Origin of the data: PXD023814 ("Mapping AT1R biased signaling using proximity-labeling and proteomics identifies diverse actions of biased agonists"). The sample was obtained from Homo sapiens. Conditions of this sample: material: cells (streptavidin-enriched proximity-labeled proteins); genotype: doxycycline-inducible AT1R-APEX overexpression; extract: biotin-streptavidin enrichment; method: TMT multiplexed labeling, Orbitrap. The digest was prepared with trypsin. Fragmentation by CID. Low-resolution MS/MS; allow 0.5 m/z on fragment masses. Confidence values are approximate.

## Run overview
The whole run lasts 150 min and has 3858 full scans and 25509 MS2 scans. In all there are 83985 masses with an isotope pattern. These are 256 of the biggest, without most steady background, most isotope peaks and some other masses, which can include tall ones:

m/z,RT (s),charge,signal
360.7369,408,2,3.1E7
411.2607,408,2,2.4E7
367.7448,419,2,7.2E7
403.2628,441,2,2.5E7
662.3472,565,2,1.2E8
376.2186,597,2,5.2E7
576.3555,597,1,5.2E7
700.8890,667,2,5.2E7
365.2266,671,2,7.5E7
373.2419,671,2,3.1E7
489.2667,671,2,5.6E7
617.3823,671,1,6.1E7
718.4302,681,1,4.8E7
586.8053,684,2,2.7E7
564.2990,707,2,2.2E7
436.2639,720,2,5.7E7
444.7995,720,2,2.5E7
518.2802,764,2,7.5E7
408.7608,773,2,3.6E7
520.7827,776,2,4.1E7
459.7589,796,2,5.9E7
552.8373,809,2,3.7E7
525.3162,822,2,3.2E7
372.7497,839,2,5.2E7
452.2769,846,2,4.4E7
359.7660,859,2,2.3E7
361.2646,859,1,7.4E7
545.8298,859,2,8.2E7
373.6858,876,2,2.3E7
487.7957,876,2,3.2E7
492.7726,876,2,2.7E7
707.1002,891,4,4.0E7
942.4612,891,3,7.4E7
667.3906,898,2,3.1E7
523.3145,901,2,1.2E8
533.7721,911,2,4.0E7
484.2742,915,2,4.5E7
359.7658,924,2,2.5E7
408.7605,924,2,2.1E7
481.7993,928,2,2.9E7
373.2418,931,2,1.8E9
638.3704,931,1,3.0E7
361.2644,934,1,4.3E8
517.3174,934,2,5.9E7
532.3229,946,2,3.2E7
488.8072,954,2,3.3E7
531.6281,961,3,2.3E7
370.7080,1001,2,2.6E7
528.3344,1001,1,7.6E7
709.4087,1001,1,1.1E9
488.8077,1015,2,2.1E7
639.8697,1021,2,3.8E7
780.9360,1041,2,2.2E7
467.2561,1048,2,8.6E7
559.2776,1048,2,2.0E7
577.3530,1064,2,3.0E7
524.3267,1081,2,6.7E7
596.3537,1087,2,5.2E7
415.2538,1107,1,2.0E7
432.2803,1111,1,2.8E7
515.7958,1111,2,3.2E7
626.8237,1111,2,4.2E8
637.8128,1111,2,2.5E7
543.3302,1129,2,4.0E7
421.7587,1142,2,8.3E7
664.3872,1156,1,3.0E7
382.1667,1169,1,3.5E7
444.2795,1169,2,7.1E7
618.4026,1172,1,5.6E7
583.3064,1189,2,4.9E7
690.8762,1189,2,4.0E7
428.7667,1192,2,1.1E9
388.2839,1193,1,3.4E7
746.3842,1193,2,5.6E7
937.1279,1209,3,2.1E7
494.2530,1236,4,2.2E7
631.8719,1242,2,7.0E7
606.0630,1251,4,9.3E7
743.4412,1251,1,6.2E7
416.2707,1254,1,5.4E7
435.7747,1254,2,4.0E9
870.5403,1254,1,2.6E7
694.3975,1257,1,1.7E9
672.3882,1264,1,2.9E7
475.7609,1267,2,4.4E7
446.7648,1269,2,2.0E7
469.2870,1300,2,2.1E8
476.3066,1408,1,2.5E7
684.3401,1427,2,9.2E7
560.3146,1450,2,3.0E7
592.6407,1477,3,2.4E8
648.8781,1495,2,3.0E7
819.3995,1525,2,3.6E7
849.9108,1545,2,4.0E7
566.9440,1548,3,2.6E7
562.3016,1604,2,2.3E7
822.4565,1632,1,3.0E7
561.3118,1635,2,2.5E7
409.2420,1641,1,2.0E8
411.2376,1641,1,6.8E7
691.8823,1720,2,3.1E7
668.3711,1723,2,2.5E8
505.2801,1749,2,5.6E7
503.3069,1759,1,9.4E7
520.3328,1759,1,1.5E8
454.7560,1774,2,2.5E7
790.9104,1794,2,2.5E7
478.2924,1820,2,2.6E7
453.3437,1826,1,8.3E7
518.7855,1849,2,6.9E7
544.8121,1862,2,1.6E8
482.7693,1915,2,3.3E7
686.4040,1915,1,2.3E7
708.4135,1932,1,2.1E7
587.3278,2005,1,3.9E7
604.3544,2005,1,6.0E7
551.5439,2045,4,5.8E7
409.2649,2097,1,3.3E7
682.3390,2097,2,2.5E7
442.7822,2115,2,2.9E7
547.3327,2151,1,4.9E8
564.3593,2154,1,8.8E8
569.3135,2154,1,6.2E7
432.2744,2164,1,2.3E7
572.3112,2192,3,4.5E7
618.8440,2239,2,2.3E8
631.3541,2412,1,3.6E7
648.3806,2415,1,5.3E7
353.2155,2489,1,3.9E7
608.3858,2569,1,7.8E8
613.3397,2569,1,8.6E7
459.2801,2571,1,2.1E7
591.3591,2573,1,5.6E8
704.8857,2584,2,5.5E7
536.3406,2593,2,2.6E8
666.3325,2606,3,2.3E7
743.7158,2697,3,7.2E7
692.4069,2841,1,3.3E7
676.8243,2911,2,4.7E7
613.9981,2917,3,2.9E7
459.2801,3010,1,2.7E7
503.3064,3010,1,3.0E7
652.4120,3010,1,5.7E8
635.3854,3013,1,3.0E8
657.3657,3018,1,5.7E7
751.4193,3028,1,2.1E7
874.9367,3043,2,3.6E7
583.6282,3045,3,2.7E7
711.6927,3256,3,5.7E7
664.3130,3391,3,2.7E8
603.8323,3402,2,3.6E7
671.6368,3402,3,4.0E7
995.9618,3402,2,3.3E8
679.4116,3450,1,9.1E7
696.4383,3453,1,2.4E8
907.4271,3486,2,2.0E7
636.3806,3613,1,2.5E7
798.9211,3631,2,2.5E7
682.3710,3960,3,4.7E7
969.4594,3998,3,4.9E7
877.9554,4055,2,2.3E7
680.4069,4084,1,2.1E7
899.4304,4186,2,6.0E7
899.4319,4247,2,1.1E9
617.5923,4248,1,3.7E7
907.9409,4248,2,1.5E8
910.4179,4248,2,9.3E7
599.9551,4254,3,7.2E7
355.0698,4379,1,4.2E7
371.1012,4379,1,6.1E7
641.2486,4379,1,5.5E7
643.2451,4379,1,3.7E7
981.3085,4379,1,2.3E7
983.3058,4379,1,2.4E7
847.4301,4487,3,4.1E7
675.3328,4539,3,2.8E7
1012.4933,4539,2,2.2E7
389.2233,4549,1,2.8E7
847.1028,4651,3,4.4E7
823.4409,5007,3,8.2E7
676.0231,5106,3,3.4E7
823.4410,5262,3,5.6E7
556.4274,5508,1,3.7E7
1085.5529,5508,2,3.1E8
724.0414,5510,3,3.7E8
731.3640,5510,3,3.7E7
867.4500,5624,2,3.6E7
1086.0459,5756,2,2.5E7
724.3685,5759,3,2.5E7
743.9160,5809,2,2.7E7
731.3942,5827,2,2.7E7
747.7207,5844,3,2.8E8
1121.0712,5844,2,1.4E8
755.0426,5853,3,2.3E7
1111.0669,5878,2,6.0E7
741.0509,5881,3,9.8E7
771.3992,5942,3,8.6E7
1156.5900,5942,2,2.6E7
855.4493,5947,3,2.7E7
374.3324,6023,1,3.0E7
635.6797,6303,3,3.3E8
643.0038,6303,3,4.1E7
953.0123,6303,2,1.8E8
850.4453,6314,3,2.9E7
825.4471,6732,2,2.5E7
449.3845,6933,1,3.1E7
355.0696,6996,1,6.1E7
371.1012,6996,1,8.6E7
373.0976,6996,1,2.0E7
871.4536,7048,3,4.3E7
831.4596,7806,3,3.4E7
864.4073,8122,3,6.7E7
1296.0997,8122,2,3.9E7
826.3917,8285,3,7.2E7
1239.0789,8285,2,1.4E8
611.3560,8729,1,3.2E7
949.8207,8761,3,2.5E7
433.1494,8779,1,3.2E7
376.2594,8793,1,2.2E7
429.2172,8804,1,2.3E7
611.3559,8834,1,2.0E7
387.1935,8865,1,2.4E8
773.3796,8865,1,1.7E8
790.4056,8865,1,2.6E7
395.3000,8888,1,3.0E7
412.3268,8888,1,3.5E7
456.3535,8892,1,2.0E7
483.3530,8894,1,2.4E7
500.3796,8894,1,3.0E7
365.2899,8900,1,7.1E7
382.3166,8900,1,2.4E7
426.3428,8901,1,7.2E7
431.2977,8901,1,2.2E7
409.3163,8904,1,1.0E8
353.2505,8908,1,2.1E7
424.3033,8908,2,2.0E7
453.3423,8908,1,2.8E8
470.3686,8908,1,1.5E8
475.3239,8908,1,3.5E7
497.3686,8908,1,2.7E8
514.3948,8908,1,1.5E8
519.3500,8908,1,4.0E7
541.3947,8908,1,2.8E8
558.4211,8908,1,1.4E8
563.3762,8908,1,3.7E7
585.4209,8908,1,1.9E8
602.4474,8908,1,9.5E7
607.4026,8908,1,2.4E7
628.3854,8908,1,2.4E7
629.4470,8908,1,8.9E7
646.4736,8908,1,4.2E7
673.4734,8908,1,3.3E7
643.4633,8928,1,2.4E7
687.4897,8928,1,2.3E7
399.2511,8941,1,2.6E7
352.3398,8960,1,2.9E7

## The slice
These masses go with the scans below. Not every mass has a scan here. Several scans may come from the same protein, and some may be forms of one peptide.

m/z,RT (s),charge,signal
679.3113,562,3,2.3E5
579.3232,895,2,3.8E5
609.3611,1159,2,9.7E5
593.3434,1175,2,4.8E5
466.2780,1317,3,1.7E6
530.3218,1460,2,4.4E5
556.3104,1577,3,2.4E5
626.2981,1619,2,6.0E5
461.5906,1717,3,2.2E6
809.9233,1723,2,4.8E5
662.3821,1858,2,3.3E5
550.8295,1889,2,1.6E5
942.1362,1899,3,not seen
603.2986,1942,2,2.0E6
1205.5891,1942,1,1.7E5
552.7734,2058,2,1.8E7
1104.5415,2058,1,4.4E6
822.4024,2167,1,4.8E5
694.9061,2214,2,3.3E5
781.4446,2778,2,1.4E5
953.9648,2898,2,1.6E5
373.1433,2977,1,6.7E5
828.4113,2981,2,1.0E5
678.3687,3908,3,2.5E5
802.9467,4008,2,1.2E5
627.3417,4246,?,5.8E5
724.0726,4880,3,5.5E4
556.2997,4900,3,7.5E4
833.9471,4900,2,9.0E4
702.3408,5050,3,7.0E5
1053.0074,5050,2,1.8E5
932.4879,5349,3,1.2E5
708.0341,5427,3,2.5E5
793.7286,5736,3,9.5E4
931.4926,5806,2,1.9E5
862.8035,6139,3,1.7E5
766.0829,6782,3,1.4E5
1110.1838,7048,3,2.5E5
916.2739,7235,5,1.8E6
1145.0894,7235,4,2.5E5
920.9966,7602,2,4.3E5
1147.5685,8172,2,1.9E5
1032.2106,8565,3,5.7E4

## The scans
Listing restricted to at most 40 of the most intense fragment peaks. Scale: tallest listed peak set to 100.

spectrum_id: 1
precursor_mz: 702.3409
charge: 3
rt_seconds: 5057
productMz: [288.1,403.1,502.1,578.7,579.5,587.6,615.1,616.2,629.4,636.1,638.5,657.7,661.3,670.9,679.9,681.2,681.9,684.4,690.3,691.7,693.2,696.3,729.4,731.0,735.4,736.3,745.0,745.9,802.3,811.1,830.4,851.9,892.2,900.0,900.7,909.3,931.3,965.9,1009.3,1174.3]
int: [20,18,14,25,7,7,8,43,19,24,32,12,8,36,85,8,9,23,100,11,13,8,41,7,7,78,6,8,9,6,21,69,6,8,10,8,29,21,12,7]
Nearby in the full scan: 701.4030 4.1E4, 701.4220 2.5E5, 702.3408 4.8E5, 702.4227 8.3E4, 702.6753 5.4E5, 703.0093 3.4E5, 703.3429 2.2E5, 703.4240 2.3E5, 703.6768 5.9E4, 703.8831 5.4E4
Peptide candidates:
#1 (+229.16)-YEC(+57.02)EESFTTLNVDIR [0.99]
Source protein: Ubiquitin carboxyl-terminal hydrolase 9X (USP9X, Q93008) (or a close relative)
Labelled peaks:
679.9 b9-H2O^2
736.3 b10-H2O^2
851.9 b12^2
616.2 y5
729.4 y6
638.5 b8^2
931.3 y8
578.7 b7-H2O^2
965.9 b14^2
830.4 y7
288.1 y2
629.4 b8-H2O^2
403.1 y3
502.1 y4
1009.3 b6-H2O
802.3 b11^2
909.3 b13^2
696.3 precursor-H2O^3
587.6 b7^2
1174.3 b7

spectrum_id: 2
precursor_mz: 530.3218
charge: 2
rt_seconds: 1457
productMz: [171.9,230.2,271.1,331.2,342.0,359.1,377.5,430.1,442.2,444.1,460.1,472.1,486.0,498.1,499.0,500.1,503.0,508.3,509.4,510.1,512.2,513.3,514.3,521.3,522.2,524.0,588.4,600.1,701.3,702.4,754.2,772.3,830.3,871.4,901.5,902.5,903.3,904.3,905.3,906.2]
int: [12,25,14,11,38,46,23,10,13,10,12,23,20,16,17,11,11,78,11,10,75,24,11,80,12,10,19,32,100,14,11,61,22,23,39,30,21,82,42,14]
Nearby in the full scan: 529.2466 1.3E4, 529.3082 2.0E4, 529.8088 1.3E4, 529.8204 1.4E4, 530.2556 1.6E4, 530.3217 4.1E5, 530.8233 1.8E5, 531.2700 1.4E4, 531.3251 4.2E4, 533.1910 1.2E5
Peptide candidates:
#1 (+229.16)-ELQTALR [0.65]
#2 (+229.16)-EIQTALR [0.25]
Source protein: Myosin phosphatase Rho-interacting protein (MPRIP, Q6WCQ1) (or a close relative)
Labelled peaks (top candidate):
701.3 y6
521.3 precursor-H2O^2
772.3 b5
359.1 y3 or b1
342.0 y3-NH3 or y6-H2O^2
600.1 b3
472.1 b2
702.4 y6 13C
271.1 y2-NH3
460.1 y4
754.2 b5-H2O
444.1 a2

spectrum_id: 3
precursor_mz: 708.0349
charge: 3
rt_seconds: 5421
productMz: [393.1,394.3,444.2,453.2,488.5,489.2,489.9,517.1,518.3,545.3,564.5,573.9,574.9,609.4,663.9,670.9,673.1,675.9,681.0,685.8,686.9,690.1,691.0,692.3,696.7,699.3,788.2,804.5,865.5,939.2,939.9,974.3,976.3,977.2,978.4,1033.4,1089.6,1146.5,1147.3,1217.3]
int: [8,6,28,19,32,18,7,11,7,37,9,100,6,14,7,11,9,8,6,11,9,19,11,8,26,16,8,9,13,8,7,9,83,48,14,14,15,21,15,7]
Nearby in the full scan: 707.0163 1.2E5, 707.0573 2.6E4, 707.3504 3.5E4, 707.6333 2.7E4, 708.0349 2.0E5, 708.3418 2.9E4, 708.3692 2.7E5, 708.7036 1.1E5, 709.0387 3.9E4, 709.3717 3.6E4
Peptide candidates:
#1 (+229.16)-ESVSSSVQLPEDELFAR [0.90]
Source protein: Ubiquitin carboxyl-terminal hydrolase 9X (USP9X, Q93008)
Labelled peaks:
573.9 b9^2
976.3 y8
977.2 y8 13C
545.3 y9^2 or b3
488.5 y8^2
1146.5 b9
453.2 b7^2
1147.3 b9 13C
1089.6 y9
1033.4 b8
609.4 y10^2
865.5 b14^2
517.1 b8^2 or a3
974.3 b16^2
393.1 y3
939.2 b15^2
788.2 b6-H2O
1217.3 y10

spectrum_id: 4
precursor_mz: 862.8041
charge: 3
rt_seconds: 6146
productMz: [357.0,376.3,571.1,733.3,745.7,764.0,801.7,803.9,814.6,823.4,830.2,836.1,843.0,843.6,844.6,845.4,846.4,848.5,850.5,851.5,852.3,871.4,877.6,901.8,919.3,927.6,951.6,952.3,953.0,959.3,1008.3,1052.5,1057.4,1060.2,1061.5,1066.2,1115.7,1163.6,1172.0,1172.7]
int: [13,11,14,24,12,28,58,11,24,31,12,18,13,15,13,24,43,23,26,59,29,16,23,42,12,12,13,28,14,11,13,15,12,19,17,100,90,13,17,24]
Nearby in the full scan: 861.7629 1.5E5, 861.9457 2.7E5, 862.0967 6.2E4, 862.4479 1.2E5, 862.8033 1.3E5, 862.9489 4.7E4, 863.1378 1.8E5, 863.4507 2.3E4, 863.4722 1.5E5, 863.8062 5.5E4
Peptide candidates:
#1 DQIVDLTVGNNK(+229.16)TLLDIDNTR [0.99]
Source protein: Keratin, type I cytoskeletal 9 (KRT9, P35527) (or a close relative), a common contaminant
Labelled peaks:
1066.2 y17^2
1115.7 y18^2
846.4 y7
901.8 y14^2
823.4 y12^2
764.0 b12^2
952.3 y15^2
814.6 b13^2 or y12-H2O^2
733.3 y6
1172.0 y19^2
871.4 b14^2
571.1 b5
357.0 b3
927.6 b15^2
959.3 y8

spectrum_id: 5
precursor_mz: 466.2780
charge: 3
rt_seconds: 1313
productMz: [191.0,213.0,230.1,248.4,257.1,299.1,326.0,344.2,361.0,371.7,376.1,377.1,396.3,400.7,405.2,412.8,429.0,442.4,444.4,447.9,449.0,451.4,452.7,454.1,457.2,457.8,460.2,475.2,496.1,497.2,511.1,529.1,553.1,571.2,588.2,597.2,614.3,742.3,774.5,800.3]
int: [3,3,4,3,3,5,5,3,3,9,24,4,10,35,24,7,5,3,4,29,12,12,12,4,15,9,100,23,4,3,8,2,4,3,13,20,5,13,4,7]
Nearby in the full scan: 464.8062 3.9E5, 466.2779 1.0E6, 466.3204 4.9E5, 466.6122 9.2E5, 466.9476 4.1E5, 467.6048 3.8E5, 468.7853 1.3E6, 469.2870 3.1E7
Peptide candidates:
#1 (+229.16)-EHTPDIVK(+229.16) [0.98]
Source protein: Rabenosyn-5 (RBSN, Q9H1K0)
Labelled peaks:
460.2 precursor-H2O^3
400.7 y5^2
376.1 y1
405.2 b5^2
475.2 y2
597.2 b3
457.2 y2-H2O
588.2 y3
452.7 b6-H2O^2
451.4 y6^2
396.3 b5-H2O^2
800.3 y5
299.1 b3^2
496.1 b2
377.1 y1 13C
571.2 y3-NH3

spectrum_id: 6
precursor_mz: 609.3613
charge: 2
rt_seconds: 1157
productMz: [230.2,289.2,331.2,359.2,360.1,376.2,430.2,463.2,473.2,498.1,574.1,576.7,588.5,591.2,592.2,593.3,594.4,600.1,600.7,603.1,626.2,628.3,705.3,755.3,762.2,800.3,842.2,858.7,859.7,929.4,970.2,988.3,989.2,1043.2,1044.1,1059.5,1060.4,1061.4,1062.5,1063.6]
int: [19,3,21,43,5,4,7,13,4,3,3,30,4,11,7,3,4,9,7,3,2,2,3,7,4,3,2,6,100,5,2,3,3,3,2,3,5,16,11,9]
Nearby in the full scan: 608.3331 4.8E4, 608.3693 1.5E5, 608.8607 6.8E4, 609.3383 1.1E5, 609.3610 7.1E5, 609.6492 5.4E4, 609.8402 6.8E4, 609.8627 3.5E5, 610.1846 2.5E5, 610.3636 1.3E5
Peptide candidates:
#1 (+229.16)-EPGLESK(+229.16) [0.99]
Source protein: Myosin phosphatase Rho-interacting protein (MPRIP, Q6WCQ1)
Labelled peaks:
859.7 y6
359.2 b1
331.2 a1
463.2 y2
600.1 precursor-H2O^2
755.3 b5
430.2 y6^2
360.1 b1 13C
376.2 y1
705.3 y4
626.2 b4

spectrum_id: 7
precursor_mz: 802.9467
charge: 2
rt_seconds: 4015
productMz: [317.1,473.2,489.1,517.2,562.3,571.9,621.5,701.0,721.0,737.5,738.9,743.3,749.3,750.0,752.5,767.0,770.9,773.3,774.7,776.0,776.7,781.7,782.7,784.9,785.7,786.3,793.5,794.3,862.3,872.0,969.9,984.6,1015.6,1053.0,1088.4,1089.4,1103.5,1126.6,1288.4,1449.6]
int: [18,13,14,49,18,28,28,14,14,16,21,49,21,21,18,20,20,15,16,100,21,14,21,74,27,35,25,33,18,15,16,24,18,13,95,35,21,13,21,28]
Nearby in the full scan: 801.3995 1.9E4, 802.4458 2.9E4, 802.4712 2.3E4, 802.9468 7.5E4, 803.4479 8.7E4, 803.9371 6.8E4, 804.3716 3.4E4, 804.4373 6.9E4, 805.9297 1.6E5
Peptide candidates:
#1 (+229.16)-SAEPELQYVALR [0.75]
Source protein: AP-1 complex subunit beta-1 (AP1B1, Q10567), if the peptide is right
Labelled peaks:
1088.4 y9
743.3 b5
517.2 b3
1089.4 y9 13C
794.3 precursor-H2O^2
621.5 y5
984.6 b7
749.3 y6
1288.4 y11
317.1 b1
862.3 y7
489.1 a3

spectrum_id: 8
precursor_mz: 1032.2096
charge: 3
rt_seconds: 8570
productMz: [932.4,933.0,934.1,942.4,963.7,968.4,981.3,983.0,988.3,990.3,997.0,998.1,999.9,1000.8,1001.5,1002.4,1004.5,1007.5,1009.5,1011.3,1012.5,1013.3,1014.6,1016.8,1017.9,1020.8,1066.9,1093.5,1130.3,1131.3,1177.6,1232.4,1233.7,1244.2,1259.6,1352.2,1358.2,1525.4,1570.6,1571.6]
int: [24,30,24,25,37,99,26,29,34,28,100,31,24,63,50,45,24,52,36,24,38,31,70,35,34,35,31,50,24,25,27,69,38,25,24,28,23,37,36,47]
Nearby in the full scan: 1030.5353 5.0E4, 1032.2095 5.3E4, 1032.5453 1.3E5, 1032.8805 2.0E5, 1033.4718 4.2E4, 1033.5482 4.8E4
Peptide candidates:
#1 (+229.16)-EFAAVLQDEPLQPLALEPLTEEEQR [0.90]
Source protein: GRB10-interacting GYF protein 1 (GIGYF1, O75420)
Labelled peaks:
997.0 y17^2
1232.4 b9
1001.5 y8
1570.6 b12
988.3 b7
983.0 b16^2
932.4 y16^2
1259.6 y22^2
1130.3 y9

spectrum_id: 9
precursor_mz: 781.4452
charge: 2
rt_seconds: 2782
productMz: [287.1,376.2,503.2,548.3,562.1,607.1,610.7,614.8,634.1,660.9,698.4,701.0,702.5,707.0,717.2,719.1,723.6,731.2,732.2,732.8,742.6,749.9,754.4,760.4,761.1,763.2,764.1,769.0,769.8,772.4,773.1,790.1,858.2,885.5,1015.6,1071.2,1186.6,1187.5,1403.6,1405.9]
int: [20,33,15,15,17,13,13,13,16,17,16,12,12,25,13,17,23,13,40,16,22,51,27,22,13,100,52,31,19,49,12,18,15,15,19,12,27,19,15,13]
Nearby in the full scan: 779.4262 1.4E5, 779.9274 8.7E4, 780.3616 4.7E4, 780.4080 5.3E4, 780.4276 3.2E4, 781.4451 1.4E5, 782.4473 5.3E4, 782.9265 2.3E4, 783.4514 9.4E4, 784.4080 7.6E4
Peptide candidates:
#1 (+229.16)-GESGLVLEGDK(+229.16) [0.99]
Source protein: Ribosomal protein S6 kinase delta-1 (RPS6KC1, Q96S38)
Labelled peaks:
376.2 y1
1186.6 b10
754.4 b6-H2O
287.1 b1
1187.5 b10 13C
885.5 b7
548.3 y3
503.2 b3

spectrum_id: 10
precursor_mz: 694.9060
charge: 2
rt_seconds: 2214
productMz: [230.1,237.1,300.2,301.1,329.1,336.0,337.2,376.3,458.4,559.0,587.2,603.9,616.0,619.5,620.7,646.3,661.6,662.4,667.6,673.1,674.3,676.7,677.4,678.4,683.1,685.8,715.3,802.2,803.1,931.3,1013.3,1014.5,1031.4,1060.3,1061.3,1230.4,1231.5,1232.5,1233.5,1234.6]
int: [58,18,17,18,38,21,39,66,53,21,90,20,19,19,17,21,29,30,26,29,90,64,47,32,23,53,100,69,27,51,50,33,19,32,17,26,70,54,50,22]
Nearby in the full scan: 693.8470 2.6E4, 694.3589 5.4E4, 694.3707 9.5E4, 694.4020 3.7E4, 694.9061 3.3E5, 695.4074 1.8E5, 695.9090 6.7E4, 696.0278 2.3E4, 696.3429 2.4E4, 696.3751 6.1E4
Peptide candidates:
#1 (+229.16)-VEESPLEK(+229.16) [0.99]
Source protein: MAP7 domain-containing protein 3 (MAP7D3, Q8IWC1)
Labelled peaks:
715.3 y4
587.2 b3
674.3 b4
802.2 y5
376.3 y1
685.8 precursor-H2O^2
458.4 b2
931.3 y6
1013.3 b7
329.1 b1
1014.5 b7 13C
1060.3 y7
803.1 y5 13C
646.3 a4
559.0 a3
301.1 a1
1061.3 y7 13C

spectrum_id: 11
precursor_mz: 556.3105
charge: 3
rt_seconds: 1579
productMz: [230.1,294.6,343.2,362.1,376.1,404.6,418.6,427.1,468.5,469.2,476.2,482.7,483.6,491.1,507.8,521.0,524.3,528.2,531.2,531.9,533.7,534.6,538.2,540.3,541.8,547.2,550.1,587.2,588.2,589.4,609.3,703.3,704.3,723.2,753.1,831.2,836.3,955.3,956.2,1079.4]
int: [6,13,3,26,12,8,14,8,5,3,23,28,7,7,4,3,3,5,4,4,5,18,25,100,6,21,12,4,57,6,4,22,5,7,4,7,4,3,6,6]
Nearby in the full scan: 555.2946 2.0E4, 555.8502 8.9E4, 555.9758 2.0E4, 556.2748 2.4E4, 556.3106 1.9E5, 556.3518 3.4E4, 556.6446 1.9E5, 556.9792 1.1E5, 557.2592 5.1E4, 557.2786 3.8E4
Peptide candidates:
#1 (+229.16)-EHLNIQDPDK(+229.16) [0.99]
Source protein: Spermatogenesis-defective protein 39 homolog (VIPAS39, Q9H9C1)
Labelled peaks:
540.3 b7^2
588.2 y3
482.7 b6^2
362.1 b4^2
703.3 y4
418.6 b5^2
294.6 y3^2
550.1 precursor-H2O^3
376.1 y1
723.2 b4
491.1 y2
831.2 y5
589.4 y3 13C
1079.4 b7
704.3 y4 13C
836.3 b5
609.3 b3
531.2 b7-H2O^2

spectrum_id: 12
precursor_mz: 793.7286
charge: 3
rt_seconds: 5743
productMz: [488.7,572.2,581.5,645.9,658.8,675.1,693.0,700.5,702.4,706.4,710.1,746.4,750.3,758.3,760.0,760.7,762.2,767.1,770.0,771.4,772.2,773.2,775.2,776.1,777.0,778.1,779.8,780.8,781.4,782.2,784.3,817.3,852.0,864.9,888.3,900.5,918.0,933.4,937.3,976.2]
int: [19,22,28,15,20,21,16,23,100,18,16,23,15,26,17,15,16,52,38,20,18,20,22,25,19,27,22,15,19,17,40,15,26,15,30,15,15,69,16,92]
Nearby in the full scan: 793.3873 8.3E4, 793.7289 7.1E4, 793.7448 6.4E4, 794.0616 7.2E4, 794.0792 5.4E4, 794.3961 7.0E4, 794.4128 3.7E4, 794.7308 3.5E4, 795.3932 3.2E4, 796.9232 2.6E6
Peptide candidates:
#1 (+229.16)-PC(+57.02)ESVSSSVQLPEDELFAR [0.60]
Source protein: Ubiquitin carboxyl-terminal hydrolase 9X (USP9X, Q93008), if the peptide is right
Labelled peaks:
702.4 y12^2 or b11^2
976.2 y8 or b7
784.3 b5-H2O
658.8 y11^2
750.3 y6
645.9 b10^2

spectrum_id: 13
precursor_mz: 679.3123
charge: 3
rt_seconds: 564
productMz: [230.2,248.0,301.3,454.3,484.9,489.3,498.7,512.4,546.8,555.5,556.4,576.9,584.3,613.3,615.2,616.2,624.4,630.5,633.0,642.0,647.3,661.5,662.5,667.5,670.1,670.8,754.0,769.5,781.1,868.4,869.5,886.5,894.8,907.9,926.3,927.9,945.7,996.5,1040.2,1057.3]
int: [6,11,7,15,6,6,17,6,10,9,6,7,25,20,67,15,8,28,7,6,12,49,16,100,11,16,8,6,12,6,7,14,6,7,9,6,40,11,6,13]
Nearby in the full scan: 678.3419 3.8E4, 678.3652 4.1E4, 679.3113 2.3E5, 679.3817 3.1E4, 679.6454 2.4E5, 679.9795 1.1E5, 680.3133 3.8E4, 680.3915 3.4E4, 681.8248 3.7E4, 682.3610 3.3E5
Peptide candidates:
#1 (+229.16)-APNTPASGANGDGSM(+15.99)SQTQ [0.90]
Source protein: Protease 1 (P15636, Achromobacter lyticus), a common contaminant
Labelled peaks:
661.5 b13-H2O^2
945.7 b18^2
584.3 b11^2
613.3 b4
498.7 b9^2
670.1 b13^2
996.5 b9
248.0 y2
546.8 b10-H2O^2
926.3 y9
301.3 b1
633.0 b12-H2O^2
642.0 b12^2
1040.2 y10
512.4 b3
868.4 b7
894.8 b17^2

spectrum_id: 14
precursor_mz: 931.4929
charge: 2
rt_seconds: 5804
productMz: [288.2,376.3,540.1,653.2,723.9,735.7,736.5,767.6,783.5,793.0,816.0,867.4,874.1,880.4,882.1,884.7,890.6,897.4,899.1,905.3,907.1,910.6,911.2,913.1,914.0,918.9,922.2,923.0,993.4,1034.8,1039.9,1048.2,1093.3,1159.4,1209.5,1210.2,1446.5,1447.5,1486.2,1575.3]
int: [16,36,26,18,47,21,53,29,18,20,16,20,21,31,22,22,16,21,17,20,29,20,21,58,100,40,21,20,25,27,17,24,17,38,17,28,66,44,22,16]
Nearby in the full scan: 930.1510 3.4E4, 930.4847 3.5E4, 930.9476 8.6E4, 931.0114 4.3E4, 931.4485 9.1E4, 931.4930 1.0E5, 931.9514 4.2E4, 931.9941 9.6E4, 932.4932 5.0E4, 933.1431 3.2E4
Peptide candidates:
#1 (+42.01)-AQSSPQLDIQVLHDLR [0.75]
Source protein: TGF-beta-activated kinase 1 and MAP3K7-binding protein 3 (TAB3, Q8N5C8), if the peptide is right
Labelled peaks:
1446.5 y12
723.9 y12^2
1447.5 y12 13C
880.4 y7
767.6 y13^2
540.1 y4
993.4 y8
922.2 precursor-H2O^2
653.2 y5
1093.3 b10-NH3
1209.5 b11
288.2 y2

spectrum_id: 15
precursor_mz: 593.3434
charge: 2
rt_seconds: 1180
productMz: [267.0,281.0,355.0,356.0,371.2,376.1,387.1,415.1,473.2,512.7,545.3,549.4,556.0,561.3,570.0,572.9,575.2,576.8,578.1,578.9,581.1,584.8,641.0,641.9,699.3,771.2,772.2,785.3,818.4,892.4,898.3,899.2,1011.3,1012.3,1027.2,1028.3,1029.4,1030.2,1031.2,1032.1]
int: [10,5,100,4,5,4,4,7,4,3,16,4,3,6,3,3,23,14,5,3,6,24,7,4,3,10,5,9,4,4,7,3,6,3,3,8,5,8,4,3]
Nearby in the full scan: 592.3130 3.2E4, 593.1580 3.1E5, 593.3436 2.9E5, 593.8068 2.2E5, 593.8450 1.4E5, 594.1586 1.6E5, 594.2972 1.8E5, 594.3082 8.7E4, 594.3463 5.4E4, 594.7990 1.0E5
Peptide candidates:
#1 (+229.16)-GQPESGILR [0.99]
Source protein: Ubiquitin carboxyl-terminal hydrolase 8 (USP8, P40818)
Labelled peaks:
545.3 y5
771.2 y7
785.3 b6
898.3 b7
641.0 b4
415.1 b2
1011.3 b8
772.2 y7 13C
387.1 a2
1012.3 b8 13C
899.2 b7 13C

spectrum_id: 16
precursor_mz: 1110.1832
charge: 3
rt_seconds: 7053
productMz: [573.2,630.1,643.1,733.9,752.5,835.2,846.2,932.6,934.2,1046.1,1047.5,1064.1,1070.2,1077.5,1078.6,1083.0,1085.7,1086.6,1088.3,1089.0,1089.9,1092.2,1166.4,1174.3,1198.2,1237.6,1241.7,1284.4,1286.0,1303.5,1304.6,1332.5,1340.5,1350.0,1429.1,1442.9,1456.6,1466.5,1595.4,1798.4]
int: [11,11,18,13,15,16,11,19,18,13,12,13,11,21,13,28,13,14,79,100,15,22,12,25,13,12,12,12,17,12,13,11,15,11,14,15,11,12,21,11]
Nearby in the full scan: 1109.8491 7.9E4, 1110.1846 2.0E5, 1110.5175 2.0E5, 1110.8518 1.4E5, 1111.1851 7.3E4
Peptide candidates:
#1 (+229.16)-VDEFPLC(+57.02)GHM(+15.99)VSDEYEQLSSEALEAAR selected as M+1 [0.75]
Source protein: Large ribosomal subunit protein uL16 (RPL10, P27635), if the peptide is right
Labelled peaks:
1174.3 y11
1595.4 y14
1077.5 b16^2
1442.9 y25^2
1340.5 b21-H2O^2
1304.6 y23^2
733.9 y13^2
1046.1 y10
1198.2 b18^2
1241.7 b19^2
1466.5 y13
1284.4 b9
1303.5 y12
846.2 y8
630.1 y6
1350.0 b21^2
573.2 b3

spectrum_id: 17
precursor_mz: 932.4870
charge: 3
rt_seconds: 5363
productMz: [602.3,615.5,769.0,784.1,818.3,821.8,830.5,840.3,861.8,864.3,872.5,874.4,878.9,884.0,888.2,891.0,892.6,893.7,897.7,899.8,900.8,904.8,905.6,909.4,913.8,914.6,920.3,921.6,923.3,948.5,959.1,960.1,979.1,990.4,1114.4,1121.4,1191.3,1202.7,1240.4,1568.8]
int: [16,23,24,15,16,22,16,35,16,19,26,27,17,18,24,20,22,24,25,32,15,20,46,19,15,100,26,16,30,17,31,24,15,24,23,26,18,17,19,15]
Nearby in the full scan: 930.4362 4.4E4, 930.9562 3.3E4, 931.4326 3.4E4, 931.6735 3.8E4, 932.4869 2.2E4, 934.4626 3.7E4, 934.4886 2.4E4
Peptide candidates: unknown

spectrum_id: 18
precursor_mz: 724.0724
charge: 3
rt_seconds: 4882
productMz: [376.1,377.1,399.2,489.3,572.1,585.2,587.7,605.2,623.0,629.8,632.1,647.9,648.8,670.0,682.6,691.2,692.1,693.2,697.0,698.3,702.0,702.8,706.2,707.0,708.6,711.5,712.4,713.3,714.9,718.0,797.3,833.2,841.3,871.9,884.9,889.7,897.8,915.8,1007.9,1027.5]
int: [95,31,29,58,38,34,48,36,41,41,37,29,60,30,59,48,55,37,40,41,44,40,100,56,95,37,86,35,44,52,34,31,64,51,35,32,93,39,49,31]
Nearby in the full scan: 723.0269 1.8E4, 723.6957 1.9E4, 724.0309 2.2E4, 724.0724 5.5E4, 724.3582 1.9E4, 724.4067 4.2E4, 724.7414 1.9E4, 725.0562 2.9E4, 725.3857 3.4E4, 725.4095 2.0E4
Peptide candidates:
#1 (+229.16)-EIILVDDASTEEHLK(+229.16) [0.99]
Source protein: Polypeptide N-acetylgalactosaminyltransferase 6 (GALNT6, Q8NCL4)
Labelled peaks:
708.6 b11^2
376.1 y1
897.8 b14^2
841.3 b13^2
489.3 y2
718.0 precursor-H2O^3
698.3 b4
629.8 y9^2
572.1 y8^2
585.2 b3
797.3 b5
377.1 y1 13C
1027.5 b7
399.2 b5^2

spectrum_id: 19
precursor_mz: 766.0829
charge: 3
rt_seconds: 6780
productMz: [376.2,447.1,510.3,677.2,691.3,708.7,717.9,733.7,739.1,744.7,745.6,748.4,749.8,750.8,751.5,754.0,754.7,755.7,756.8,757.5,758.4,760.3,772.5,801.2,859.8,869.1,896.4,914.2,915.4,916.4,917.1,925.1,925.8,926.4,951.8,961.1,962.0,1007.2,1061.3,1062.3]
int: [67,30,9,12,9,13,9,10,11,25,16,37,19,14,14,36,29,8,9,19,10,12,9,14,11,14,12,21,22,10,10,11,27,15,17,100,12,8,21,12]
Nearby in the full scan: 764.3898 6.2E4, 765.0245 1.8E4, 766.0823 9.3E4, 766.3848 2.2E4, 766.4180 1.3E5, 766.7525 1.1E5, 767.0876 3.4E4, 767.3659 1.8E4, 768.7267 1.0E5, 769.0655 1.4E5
Peptide candidates:
#1 (+229.16)-TEEVLLFTDQTDDLAK(+229.16) [0.90]
Source protein: Ribosomal protein S6 kinase delta-1 (RPS6KC1, Q96S38)
Labelled peaks:
961.1 b15^2
376.2 y1
748.4 y11^2
754.0 b11^2
447.1 y2
744.7 b11-H2O^2
1061.3 b7
914.2 b6
951.8 b15-H2O^2
801.2 b5
1062.3 b7 13C
896.4 b6-H2O
859.8 b13-H2O^2
510.3 y7^2

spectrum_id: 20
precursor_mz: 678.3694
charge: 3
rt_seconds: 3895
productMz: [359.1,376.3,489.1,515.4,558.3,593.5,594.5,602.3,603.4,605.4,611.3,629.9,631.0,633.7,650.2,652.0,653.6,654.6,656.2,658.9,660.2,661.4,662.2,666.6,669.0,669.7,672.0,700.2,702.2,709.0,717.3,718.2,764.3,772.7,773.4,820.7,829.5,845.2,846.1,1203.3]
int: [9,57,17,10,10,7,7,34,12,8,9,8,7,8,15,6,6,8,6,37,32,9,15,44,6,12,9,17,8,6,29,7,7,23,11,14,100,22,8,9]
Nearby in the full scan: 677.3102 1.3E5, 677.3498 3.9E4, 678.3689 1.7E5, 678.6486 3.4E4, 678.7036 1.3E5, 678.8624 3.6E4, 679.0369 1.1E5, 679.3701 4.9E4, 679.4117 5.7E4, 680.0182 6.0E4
Peptide candidates:
#1 (+229.16)-SAETNIDQDINNLK(+229.16) [0.90]
Source protein: Dystonin (DST, Q03001)
Labelled peaks:
829.5 b13^2
376.3 y1
658.9 b10^2
602.3 b9^2
717.3 y4
772.7 b12^2
845.2 b6
489.1 y2 or a3
359.1 y1-NH3 or y4^2
1203.3 b9
846.1 b6 13C
718.2 y4 13C

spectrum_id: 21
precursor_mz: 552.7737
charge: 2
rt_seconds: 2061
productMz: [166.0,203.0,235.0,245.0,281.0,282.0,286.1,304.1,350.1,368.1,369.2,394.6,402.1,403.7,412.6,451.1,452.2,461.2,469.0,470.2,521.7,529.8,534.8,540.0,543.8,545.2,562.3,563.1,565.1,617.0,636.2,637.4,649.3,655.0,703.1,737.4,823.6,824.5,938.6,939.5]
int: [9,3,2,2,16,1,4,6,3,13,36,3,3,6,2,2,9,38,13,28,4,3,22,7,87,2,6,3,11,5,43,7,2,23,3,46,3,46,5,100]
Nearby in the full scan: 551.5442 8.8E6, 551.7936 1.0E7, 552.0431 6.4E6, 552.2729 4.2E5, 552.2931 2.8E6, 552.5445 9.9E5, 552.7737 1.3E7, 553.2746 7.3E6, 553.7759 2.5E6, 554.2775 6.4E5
Peptide candidates:
#1 (+229.16)-ATYATSDF [0.99]
Source protein: Protease 1 (P15636, Achromobacter lyticus), a common contaminant
Labelled peaks:
939.5 b7
543.8 precursor-H2O^2
824.5 b6
737.4 b5
636.2 b4
281.0 y2
469.0 y4
368.1 y3
565.1 b3
166.0 y1
540.0 y5
703.1 y6
350.1 y3-H2O
402.1 b2
451.1 y4-H2O

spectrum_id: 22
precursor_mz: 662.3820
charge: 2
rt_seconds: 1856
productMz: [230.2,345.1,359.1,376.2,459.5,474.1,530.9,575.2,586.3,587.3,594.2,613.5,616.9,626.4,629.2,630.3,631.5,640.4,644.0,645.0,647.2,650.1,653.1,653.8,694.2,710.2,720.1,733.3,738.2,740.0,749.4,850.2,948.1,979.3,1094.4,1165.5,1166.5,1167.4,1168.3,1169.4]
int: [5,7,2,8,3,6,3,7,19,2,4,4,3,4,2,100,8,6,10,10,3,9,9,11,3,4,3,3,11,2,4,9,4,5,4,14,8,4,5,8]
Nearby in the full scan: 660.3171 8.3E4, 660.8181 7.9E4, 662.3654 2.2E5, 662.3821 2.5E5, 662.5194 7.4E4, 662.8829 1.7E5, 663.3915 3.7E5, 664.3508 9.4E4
Peptide candidates:
#1 (+229.16)-DETYPIK(+229.16) [0.99]
Source protein: Polypeptide N-acetylgalactosaminyltransferase 6 (GALNT6, Q8NCL4) (or a close relative)
Labelled peaks:
586.3 y3
738.2 b4
653.1 precursor-H2O^2
376.2 y1
575.2 b3
345.1 b1
474.1 b2
979.3 y6
749.4 y4
710.2 a4
587.3 y3 13C
359.1 y1-NH3

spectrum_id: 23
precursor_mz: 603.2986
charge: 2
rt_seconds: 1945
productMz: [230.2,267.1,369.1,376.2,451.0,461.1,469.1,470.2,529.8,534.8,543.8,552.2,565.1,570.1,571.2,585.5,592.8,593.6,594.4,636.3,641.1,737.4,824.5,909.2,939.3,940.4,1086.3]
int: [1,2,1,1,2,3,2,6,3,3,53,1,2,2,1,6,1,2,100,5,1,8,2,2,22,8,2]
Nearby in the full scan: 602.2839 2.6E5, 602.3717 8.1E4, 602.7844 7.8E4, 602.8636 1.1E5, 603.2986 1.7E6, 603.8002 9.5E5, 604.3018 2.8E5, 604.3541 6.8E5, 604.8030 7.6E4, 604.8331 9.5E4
Against scan 21, the neutral mass is about 101.05 Da heavier. Shared peaks include scan 21's b4, b5, b6 and b7.
Peptide candidates:
#1 (+229.16)-ATYATSDFT [0.99]
Source protein: Protease 1 (P15636, Achromobacter lyticus), a common contaminant
Labelled peaks:
594.4 precursor-H2O^2
939.3 b7
940.4 b7 13C
737.4 b5
636.3 b4
824.5 b6

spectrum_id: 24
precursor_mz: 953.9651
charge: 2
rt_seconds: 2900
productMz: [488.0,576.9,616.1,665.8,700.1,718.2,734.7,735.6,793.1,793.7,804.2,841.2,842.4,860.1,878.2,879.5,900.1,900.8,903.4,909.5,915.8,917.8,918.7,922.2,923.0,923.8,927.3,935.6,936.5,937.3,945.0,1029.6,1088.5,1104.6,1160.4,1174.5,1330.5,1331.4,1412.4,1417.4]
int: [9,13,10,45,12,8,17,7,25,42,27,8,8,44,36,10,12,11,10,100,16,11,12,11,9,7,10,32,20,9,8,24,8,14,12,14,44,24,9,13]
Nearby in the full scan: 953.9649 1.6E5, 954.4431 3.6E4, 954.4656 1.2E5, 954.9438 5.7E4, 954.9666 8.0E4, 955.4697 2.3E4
Peptide candidates:
#1 (+229.16)-AAC(+57.02)VSC(+57.02)PAQGVSSVDVA [0.90]
Source protein: Diacylglycerol lipase-beta (DAGLB, Q8NCG7)
Labelled peaks:
1330.5 b11
860.1 b6-H2O
878.2 b6
1331.4 b11 13C
1174.5 b9
1417.4 b12
576.9 y6
700.1 b5-H2O
718.2 b5
945.0 precursor-H2O^2

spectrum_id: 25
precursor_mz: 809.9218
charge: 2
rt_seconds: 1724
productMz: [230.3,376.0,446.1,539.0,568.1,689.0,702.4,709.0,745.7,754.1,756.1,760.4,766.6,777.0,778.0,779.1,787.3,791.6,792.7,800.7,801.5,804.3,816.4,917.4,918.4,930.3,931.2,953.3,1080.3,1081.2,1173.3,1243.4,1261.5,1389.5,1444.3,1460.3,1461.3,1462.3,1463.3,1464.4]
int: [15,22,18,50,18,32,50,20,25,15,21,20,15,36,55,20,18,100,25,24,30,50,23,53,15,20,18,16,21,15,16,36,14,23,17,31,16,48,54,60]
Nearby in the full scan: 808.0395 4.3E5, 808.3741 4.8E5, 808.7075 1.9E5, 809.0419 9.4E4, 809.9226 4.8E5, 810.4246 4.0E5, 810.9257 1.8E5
Peptide candidates:
#1 (+229.16)-SENEDIYYK(+229.16) [0.99]
Source protein: Adhesion G protein-coupled receptor L2 (ADGRL2, O95490)
Labelled peaks:
917.4 b6
804.3 b5
702.4 y3
539.0 y2
1243.4 b8
689.0 b4
800.7 precursor-H2O^2
376.0 y1
1080.3 b7
930.3 y5
446.1 b2
1173.3 y7
918.4 b6 13C
1081.2 b7 13C

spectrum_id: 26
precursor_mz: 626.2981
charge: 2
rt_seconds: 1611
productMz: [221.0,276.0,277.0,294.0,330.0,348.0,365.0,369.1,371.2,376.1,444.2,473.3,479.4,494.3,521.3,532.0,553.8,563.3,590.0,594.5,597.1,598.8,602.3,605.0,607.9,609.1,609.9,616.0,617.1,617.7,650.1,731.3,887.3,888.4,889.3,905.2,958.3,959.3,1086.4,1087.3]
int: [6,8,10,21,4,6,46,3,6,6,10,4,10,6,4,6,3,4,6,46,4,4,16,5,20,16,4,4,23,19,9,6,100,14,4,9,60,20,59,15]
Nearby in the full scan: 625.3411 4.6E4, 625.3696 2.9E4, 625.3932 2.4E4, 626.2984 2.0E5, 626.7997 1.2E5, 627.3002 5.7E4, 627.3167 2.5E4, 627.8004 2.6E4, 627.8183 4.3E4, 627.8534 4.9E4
Peptide candidates:
#1 (+229.16)-GWEEGVAQM(+15.99) [0.99]
Source protein: Peptidyl-prolyl cis-trans isomerase FKBP1A (FKBP1A, P62942)
Labelled peaks:
887.3 b6
958.3 b7
1086.4 b8
365.0 y3
617.1 precursor-H2O^2
294.0 y2
959.3 b7 13C
602.3 b3
1087.3 b8 13C
888.4 b6 13C
277.0 y2-NH3
650.1 y6
276.0 y2-H2O
348.0 y3-NH3
731.3 b4
473.3 b2

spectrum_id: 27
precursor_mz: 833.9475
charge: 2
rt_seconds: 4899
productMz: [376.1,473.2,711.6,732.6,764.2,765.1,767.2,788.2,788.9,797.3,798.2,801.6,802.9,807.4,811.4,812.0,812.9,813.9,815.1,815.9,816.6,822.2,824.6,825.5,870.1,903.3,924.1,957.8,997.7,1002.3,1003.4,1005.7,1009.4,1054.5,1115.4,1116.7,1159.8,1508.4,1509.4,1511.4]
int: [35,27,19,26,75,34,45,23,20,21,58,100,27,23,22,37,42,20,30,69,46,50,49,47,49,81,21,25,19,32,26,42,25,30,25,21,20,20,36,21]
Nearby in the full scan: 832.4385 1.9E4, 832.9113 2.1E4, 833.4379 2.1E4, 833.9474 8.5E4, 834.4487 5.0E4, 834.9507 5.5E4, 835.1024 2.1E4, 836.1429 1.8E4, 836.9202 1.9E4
Peptide candidates:
#1 (+229.16)-ETQSLDVIFTER [0.90]
Source protein: Intraflagellar transport protein 74 homolog (IFT74, Q96LB3)
Labelled peaks:
903.3 b6
764.2 y6
824.6 precursor-H2O^2
765.1 y6 13C
1002.3 b7
1003.4 b7 13C
1115.4 b8
788.2 b5

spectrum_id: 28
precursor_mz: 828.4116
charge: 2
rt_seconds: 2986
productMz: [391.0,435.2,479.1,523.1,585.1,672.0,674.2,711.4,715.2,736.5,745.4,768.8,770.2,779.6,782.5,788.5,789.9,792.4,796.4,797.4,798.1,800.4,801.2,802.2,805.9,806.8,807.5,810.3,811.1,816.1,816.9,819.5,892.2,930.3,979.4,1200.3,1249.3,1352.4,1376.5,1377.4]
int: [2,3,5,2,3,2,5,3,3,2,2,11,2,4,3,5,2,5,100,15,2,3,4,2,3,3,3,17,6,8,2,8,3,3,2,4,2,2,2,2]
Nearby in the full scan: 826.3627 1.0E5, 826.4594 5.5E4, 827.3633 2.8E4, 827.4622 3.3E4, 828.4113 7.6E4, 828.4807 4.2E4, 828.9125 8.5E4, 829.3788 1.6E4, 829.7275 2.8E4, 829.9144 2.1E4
Peptide candidates:
#1 (+229.16)-ILSEEEQEM(+15.99)FR [0.75]
#2 (+229.16)-GSSGLGGGSSRTSC(+57.02)R selected as M+1 [0.05]
Source protein: Serine/threonine-protein kinase N2 (PKN2, Q16513), if the peptide is right
Labelled peaks (top candidate):
819.5 precursor-H2O^2
1200.3 y9
801.2 b5
930.3 b6
802.2 b5 13C

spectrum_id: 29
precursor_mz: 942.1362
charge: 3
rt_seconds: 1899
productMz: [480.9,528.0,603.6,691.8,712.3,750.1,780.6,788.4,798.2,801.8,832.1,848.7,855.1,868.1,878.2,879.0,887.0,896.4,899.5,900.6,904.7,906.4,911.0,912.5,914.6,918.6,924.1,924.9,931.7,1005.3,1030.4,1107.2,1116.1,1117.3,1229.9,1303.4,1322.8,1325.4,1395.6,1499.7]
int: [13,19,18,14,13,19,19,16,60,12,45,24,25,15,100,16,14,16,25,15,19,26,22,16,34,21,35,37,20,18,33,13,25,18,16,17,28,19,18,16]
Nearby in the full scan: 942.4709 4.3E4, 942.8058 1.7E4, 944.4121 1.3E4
Peptide candidates:
#1 (+229.16)-DQPDGSSLSPAQSPSQSQPPAASSLR [0.60]
Source protein: Myosin phosphatase Rho-interacting protein (MPRIP, Q6WCQ1), if the peptide is right
Labelled peaks:
798.2 y8
906.4 b16^2
1116.1 b9
855.1 y17^2
750.1 b13^2
1325.4 y13 or b25^2
1117.3 b9 13C

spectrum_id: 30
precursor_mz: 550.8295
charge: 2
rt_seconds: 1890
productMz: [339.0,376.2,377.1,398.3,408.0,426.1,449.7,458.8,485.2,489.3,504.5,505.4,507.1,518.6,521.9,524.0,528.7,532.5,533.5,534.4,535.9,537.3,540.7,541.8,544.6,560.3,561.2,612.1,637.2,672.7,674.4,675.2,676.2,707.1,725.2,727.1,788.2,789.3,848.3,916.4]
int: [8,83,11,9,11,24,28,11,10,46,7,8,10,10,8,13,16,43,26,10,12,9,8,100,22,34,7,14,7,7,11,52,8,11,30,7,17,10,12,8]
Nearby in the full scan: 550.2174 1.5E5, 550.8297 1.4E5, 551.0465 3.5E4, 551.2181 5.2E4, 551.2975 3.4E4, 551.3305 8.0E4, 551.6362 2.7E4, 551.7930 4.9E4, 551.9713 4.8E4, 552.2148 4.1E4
Peptide candidates:
#1 SPQLDALK(+229.16) [0.99]
Source protein: Endoplasmic reticulum metallopeptidase 1 (ERMP1, Q7Z2K6)
Labelled peaks:
541.8 precursor-H2O^2
376.2 y1
675.2 y4
489.3 y2
560.3 y3
725.2 b7
426.1 b4
788.2 y5
612.1 b6
524.0 b5-NH3
458.8 y6^2
408.0 b4-H2O
377.1 y1 13C
507.1 y7^2
789.3 y5 13C
676.2 y4 13C
916.4 y6
561.2 y3 13C

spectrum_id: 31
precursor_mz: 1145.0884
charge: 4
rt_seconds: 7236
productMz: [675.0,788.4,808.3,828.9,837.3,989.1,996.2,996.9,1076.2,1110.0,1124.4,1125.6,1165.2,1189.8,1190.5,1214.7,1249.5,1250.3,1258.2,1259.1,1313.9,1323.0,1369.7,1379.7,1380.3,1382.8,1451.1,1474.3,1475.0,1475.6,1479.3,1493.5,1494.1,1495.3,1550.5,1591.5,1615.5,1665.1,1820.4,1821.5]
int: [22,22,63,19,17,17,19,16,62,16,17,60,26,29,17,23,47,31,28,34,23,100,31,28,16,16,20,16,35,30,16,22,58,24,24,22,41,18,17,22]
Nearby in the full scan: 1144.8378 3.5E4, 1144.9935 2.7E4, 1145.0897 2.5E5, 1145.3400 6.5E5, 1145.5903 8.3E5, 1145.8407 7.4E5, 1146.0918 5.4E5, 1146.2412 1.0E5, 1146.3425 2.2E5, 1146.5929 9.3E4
Peptide candidates:
#1 K(+229.16)DIENQYETQITQIEHEVSSSGQEVQSSAK(+229.16)EVTQLR [0.85]
Source protein: Keratin, type I cytoskeletal 9 (KRT9, P35527) (or a close relative), a common contaminant
Labelled peaks:
1323.0 y22^2
1125.6 y19^2
1494.1 y25^2
1249.5 b8
1615.5 b26^2
1250.3 b8 13C
1475.6 y11
1189.8 y20^2
1379.7 y23^2
1258.2 y21^2 or b19^2
1165.2 b17^2
1550.5 y26^2
1214.7 b18^2
1591.5 b11
1665.1 y28^2

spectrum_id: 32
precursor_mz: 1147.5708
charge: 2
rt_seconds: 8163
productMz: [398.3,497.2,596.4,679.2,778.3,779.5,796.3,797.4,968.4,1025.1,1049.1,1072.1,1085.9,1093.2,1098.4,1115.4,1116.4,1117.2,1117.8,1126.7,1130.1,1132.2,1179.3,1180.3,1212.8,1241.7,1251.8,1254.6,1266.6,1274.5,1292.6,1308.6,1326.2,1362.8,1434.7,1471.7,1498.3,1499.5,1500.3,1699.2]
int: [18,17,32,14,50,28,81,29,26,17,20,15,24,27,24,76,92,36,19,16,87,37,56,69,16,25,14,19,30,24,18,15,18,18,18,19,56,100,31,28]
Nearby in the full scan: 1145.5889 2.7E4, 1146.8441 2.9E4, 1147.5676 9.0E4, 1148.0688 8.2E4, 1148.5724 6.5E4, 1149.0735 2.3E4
Peptide candidates:
#1 (+229.16)-PAVVTVGDFPEEDYGLDEI [0.80]
Source protein: Tubulin-folding cofactor B (TBCB, Q99426), if the peptide is right
Labelled peaks:
796.3 b6
1115.4 b9
1179.3 y10
1498.3 y13
778.3 b6-H2O
596.4 b4
797.4 b6 13C
779.5 b6-H2O 13C
968.4 b8
1326.2 y11
398.3 b2
497.2 b3
679.2 b5-H2O

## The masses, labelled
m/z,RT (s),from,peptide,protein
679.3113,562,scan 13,(+229.16)-APNTPASGANGDGSM(+15.99)SQTQ,"Protease 1 (P15636) of Achromobacter lyticus, a contaminant"
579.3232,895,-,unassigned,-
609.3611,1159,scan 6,(+229.16)-EPGLESK(+229.16),MPRIP
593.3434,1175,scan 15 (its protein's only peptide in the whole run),(+229.16)-GQPESGILR,USP8 (rests on one peptide)
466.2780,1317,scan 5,(+229.16)-EHTPDIVK(+229.16),RBSN
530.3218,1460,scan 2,(+229.16)-ELQTALR (I or L uncertain),MPRIP (or a close relative)
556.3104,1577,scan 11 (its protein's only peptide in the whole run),(+229.16)-EHLNIQDPDK(+229.16),VIPAS39 (rests on one peptide)
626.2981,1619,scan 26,(+229.16)-GWEEGVAQM(+15.99),FKBP1A
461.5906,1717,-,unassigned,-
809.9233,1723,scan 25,(+229.16)-SENEDIYYK(+229.16),ADGRL2
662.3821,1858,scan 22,(+229.16)-DETYPIK(+229.16),GALNT6 (or a close relative)
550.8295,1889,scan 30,SPQLDALK(+229.16),ERMP1
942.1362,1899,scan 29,(+229.16)-DQPDGSSLSPAQSPSQSQPPAASSLR (uncertain),"MPRIP, if the peptide is right"
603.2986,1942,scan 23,(+229.16)-ATYATSDFT,"Protease 1 (P15636) of Achromobacter lyticus, a contaminant"
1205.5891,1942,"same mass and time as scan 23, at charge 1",(+229.16)-ATYATSDFT,"Protease 1 (P15636) of Achromobacter lyticus, a contaminant"
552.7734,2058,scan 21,(+229.16)-ATYATSDF,"Protease 1 (P15636) of Achromobacter lyticus, a contaminant"
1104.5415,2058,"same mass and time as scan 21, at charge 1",(+229.16)-ATYATSDF,"Protease 1 (P15636) of Achromobacter lyticus, a contaminant"
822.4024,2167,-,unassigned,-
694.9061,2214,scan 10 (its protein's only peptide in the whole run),(+229.16)-VEESPLEK(+229.16),MAP7D3 (rests on one peptide)
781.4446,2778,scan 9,(+229.16)-GESGLVLEGDK(+229.16),RPS6KC1
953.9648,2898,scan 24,(+229.16)-AAC(+57.02)VSC(+57.02)PAQGVSSVDVA,DAGLB
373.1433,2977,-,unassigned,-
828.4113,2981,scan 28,(+229.16)-ILSEEEQEM(+15.99)FR (uncertain),"PKN2, if the peptide is right"
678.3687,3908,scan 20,(+229.16)-SAETNIDQDINNLK(+229.16),DST
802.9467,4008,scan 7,(+229.16)-SAEPELQYVALR (uncertain),"AP1B1, if the peptide is right"
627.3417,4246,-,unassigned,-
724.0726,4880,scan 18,(+229.16)-EIILVDDASTEEHLK(+229.16),GALNT6
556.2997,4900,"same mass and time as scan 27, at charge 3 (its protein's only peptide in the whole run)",(+229.16)-ETQSLDVIFTER,IFT74 (rests on one peptide)
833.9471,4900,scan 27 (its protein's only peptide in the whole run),(+229.16)-ETQSLDVIFTER,IFT74 (rests on one peptide)
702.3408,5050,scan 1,(+229.16)-YEC(+57.02)EESFTTLNVDIR,USP9X (or a close relative)
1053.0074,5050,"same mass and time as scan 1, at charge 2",(+229.16)-YEC(+57.02)EESFTTLNVDIR,USP9X (or a close relative)
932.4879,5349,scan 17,unassigned,-
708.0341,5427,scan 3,(+229.16)-ESVSSSVQLPEDELFAR,USP9X
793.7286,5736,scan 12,(+229.16)-PC(+57.02)ESVSSSVQLPEDELFAR (uncertain),"USP9X, if the peptide is right"
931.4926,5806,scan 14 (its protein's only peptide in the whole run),(+42.01)-AQSSPQLDIQVLHDLR (uncertain),"TAB3, if the peptide is right (rests on one peptide)"
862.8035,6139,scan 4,DQIVDLTVGNNK(+229.16)TLLDIDNTR,"KRT9 (or a close relative), a contaminant"
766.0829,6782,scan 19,(+229.16)-TEEVLLFTDQTDDLAK(+229.16),RPS6KC1
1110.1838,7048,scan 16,(+229.16)-VDEFPLC(+57.02)GHM(+15.99)VSDEYEQLSSEALEAAR selected as M+1 (uncertain),"RPL10, if the peptide is right"
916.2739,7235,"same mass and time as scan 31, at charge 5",K(+229.16)DIENQYETQITQIEHEVSSSGQEVQSSAK(+229.16)EVTQLR,"KRT9 (or a close relative), a contaminant"
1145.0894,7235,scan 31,K(+229.16)DIENQYETQITQIEHEVSSSGQEVQSSAK(+229.16)EVTQLR,"KRT9 (or a close relative), a contaminant"
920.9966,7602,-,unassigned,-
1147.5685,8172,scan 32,(+229.16)-PAVVTVGDFPEEDYGLDEI (uncertain),"TBCB, if the peptide is right"
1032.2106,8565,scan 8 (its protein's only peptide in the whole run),(+229.16)-EFAAVLQDEPLQPLALEPLTEEEQR,GIGYF1 (rests on one peptide)

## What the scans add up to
- Scans 1 and 3: 2 peptides of Ubiquitin carboxyl-terminal hydrolase 9X (USP9X, Q93008). These scans cover residues 194-210 and 1731-1745 of its 2554 residues. 1 of the peptides could also come from a close relative. Scan 12 may belong here too.
- Scans 2 and 6: 2 peptides of Myosin phosphatase Rho-interacting protein (MPRIP, Q6WCQ1). These scans cover residues 238-244 and 926-932 of its 1025 residues. 1 of the peptides could also come from a close relative. Scan 29 may belong here too.
- Scans 4 and 31: 2 peptides of Keratin, type I cytoskeletal 9 (KRT9, P35527), a common contaminant. These scans cover residues 213-233 and 339-374 of its 623 residues.
- Scans 9 and 19: 2 peptides of Ribosomal protein S6 kinase delta-1 (RPS6KC1, Q96S38). These scans cover residues 840-855 and 870-880 of its 1066 residues.
- Scans 13, 21 and 23: 3 peptides of Protease 1 (P15636, Achromobacter lyticus), a common contaminant. These scans cover residues 287-305 and 312-320 of its 653 residues.
- Scans 18 and 22: 2 peptides of Polypeptide N-acetylgalactosaminyltransferase 6 (GALNT6, Q8NCL4). These scans cover residues 211-225 and 344-350 of its 622 residues. 1 of the peptides could also come from a close relative.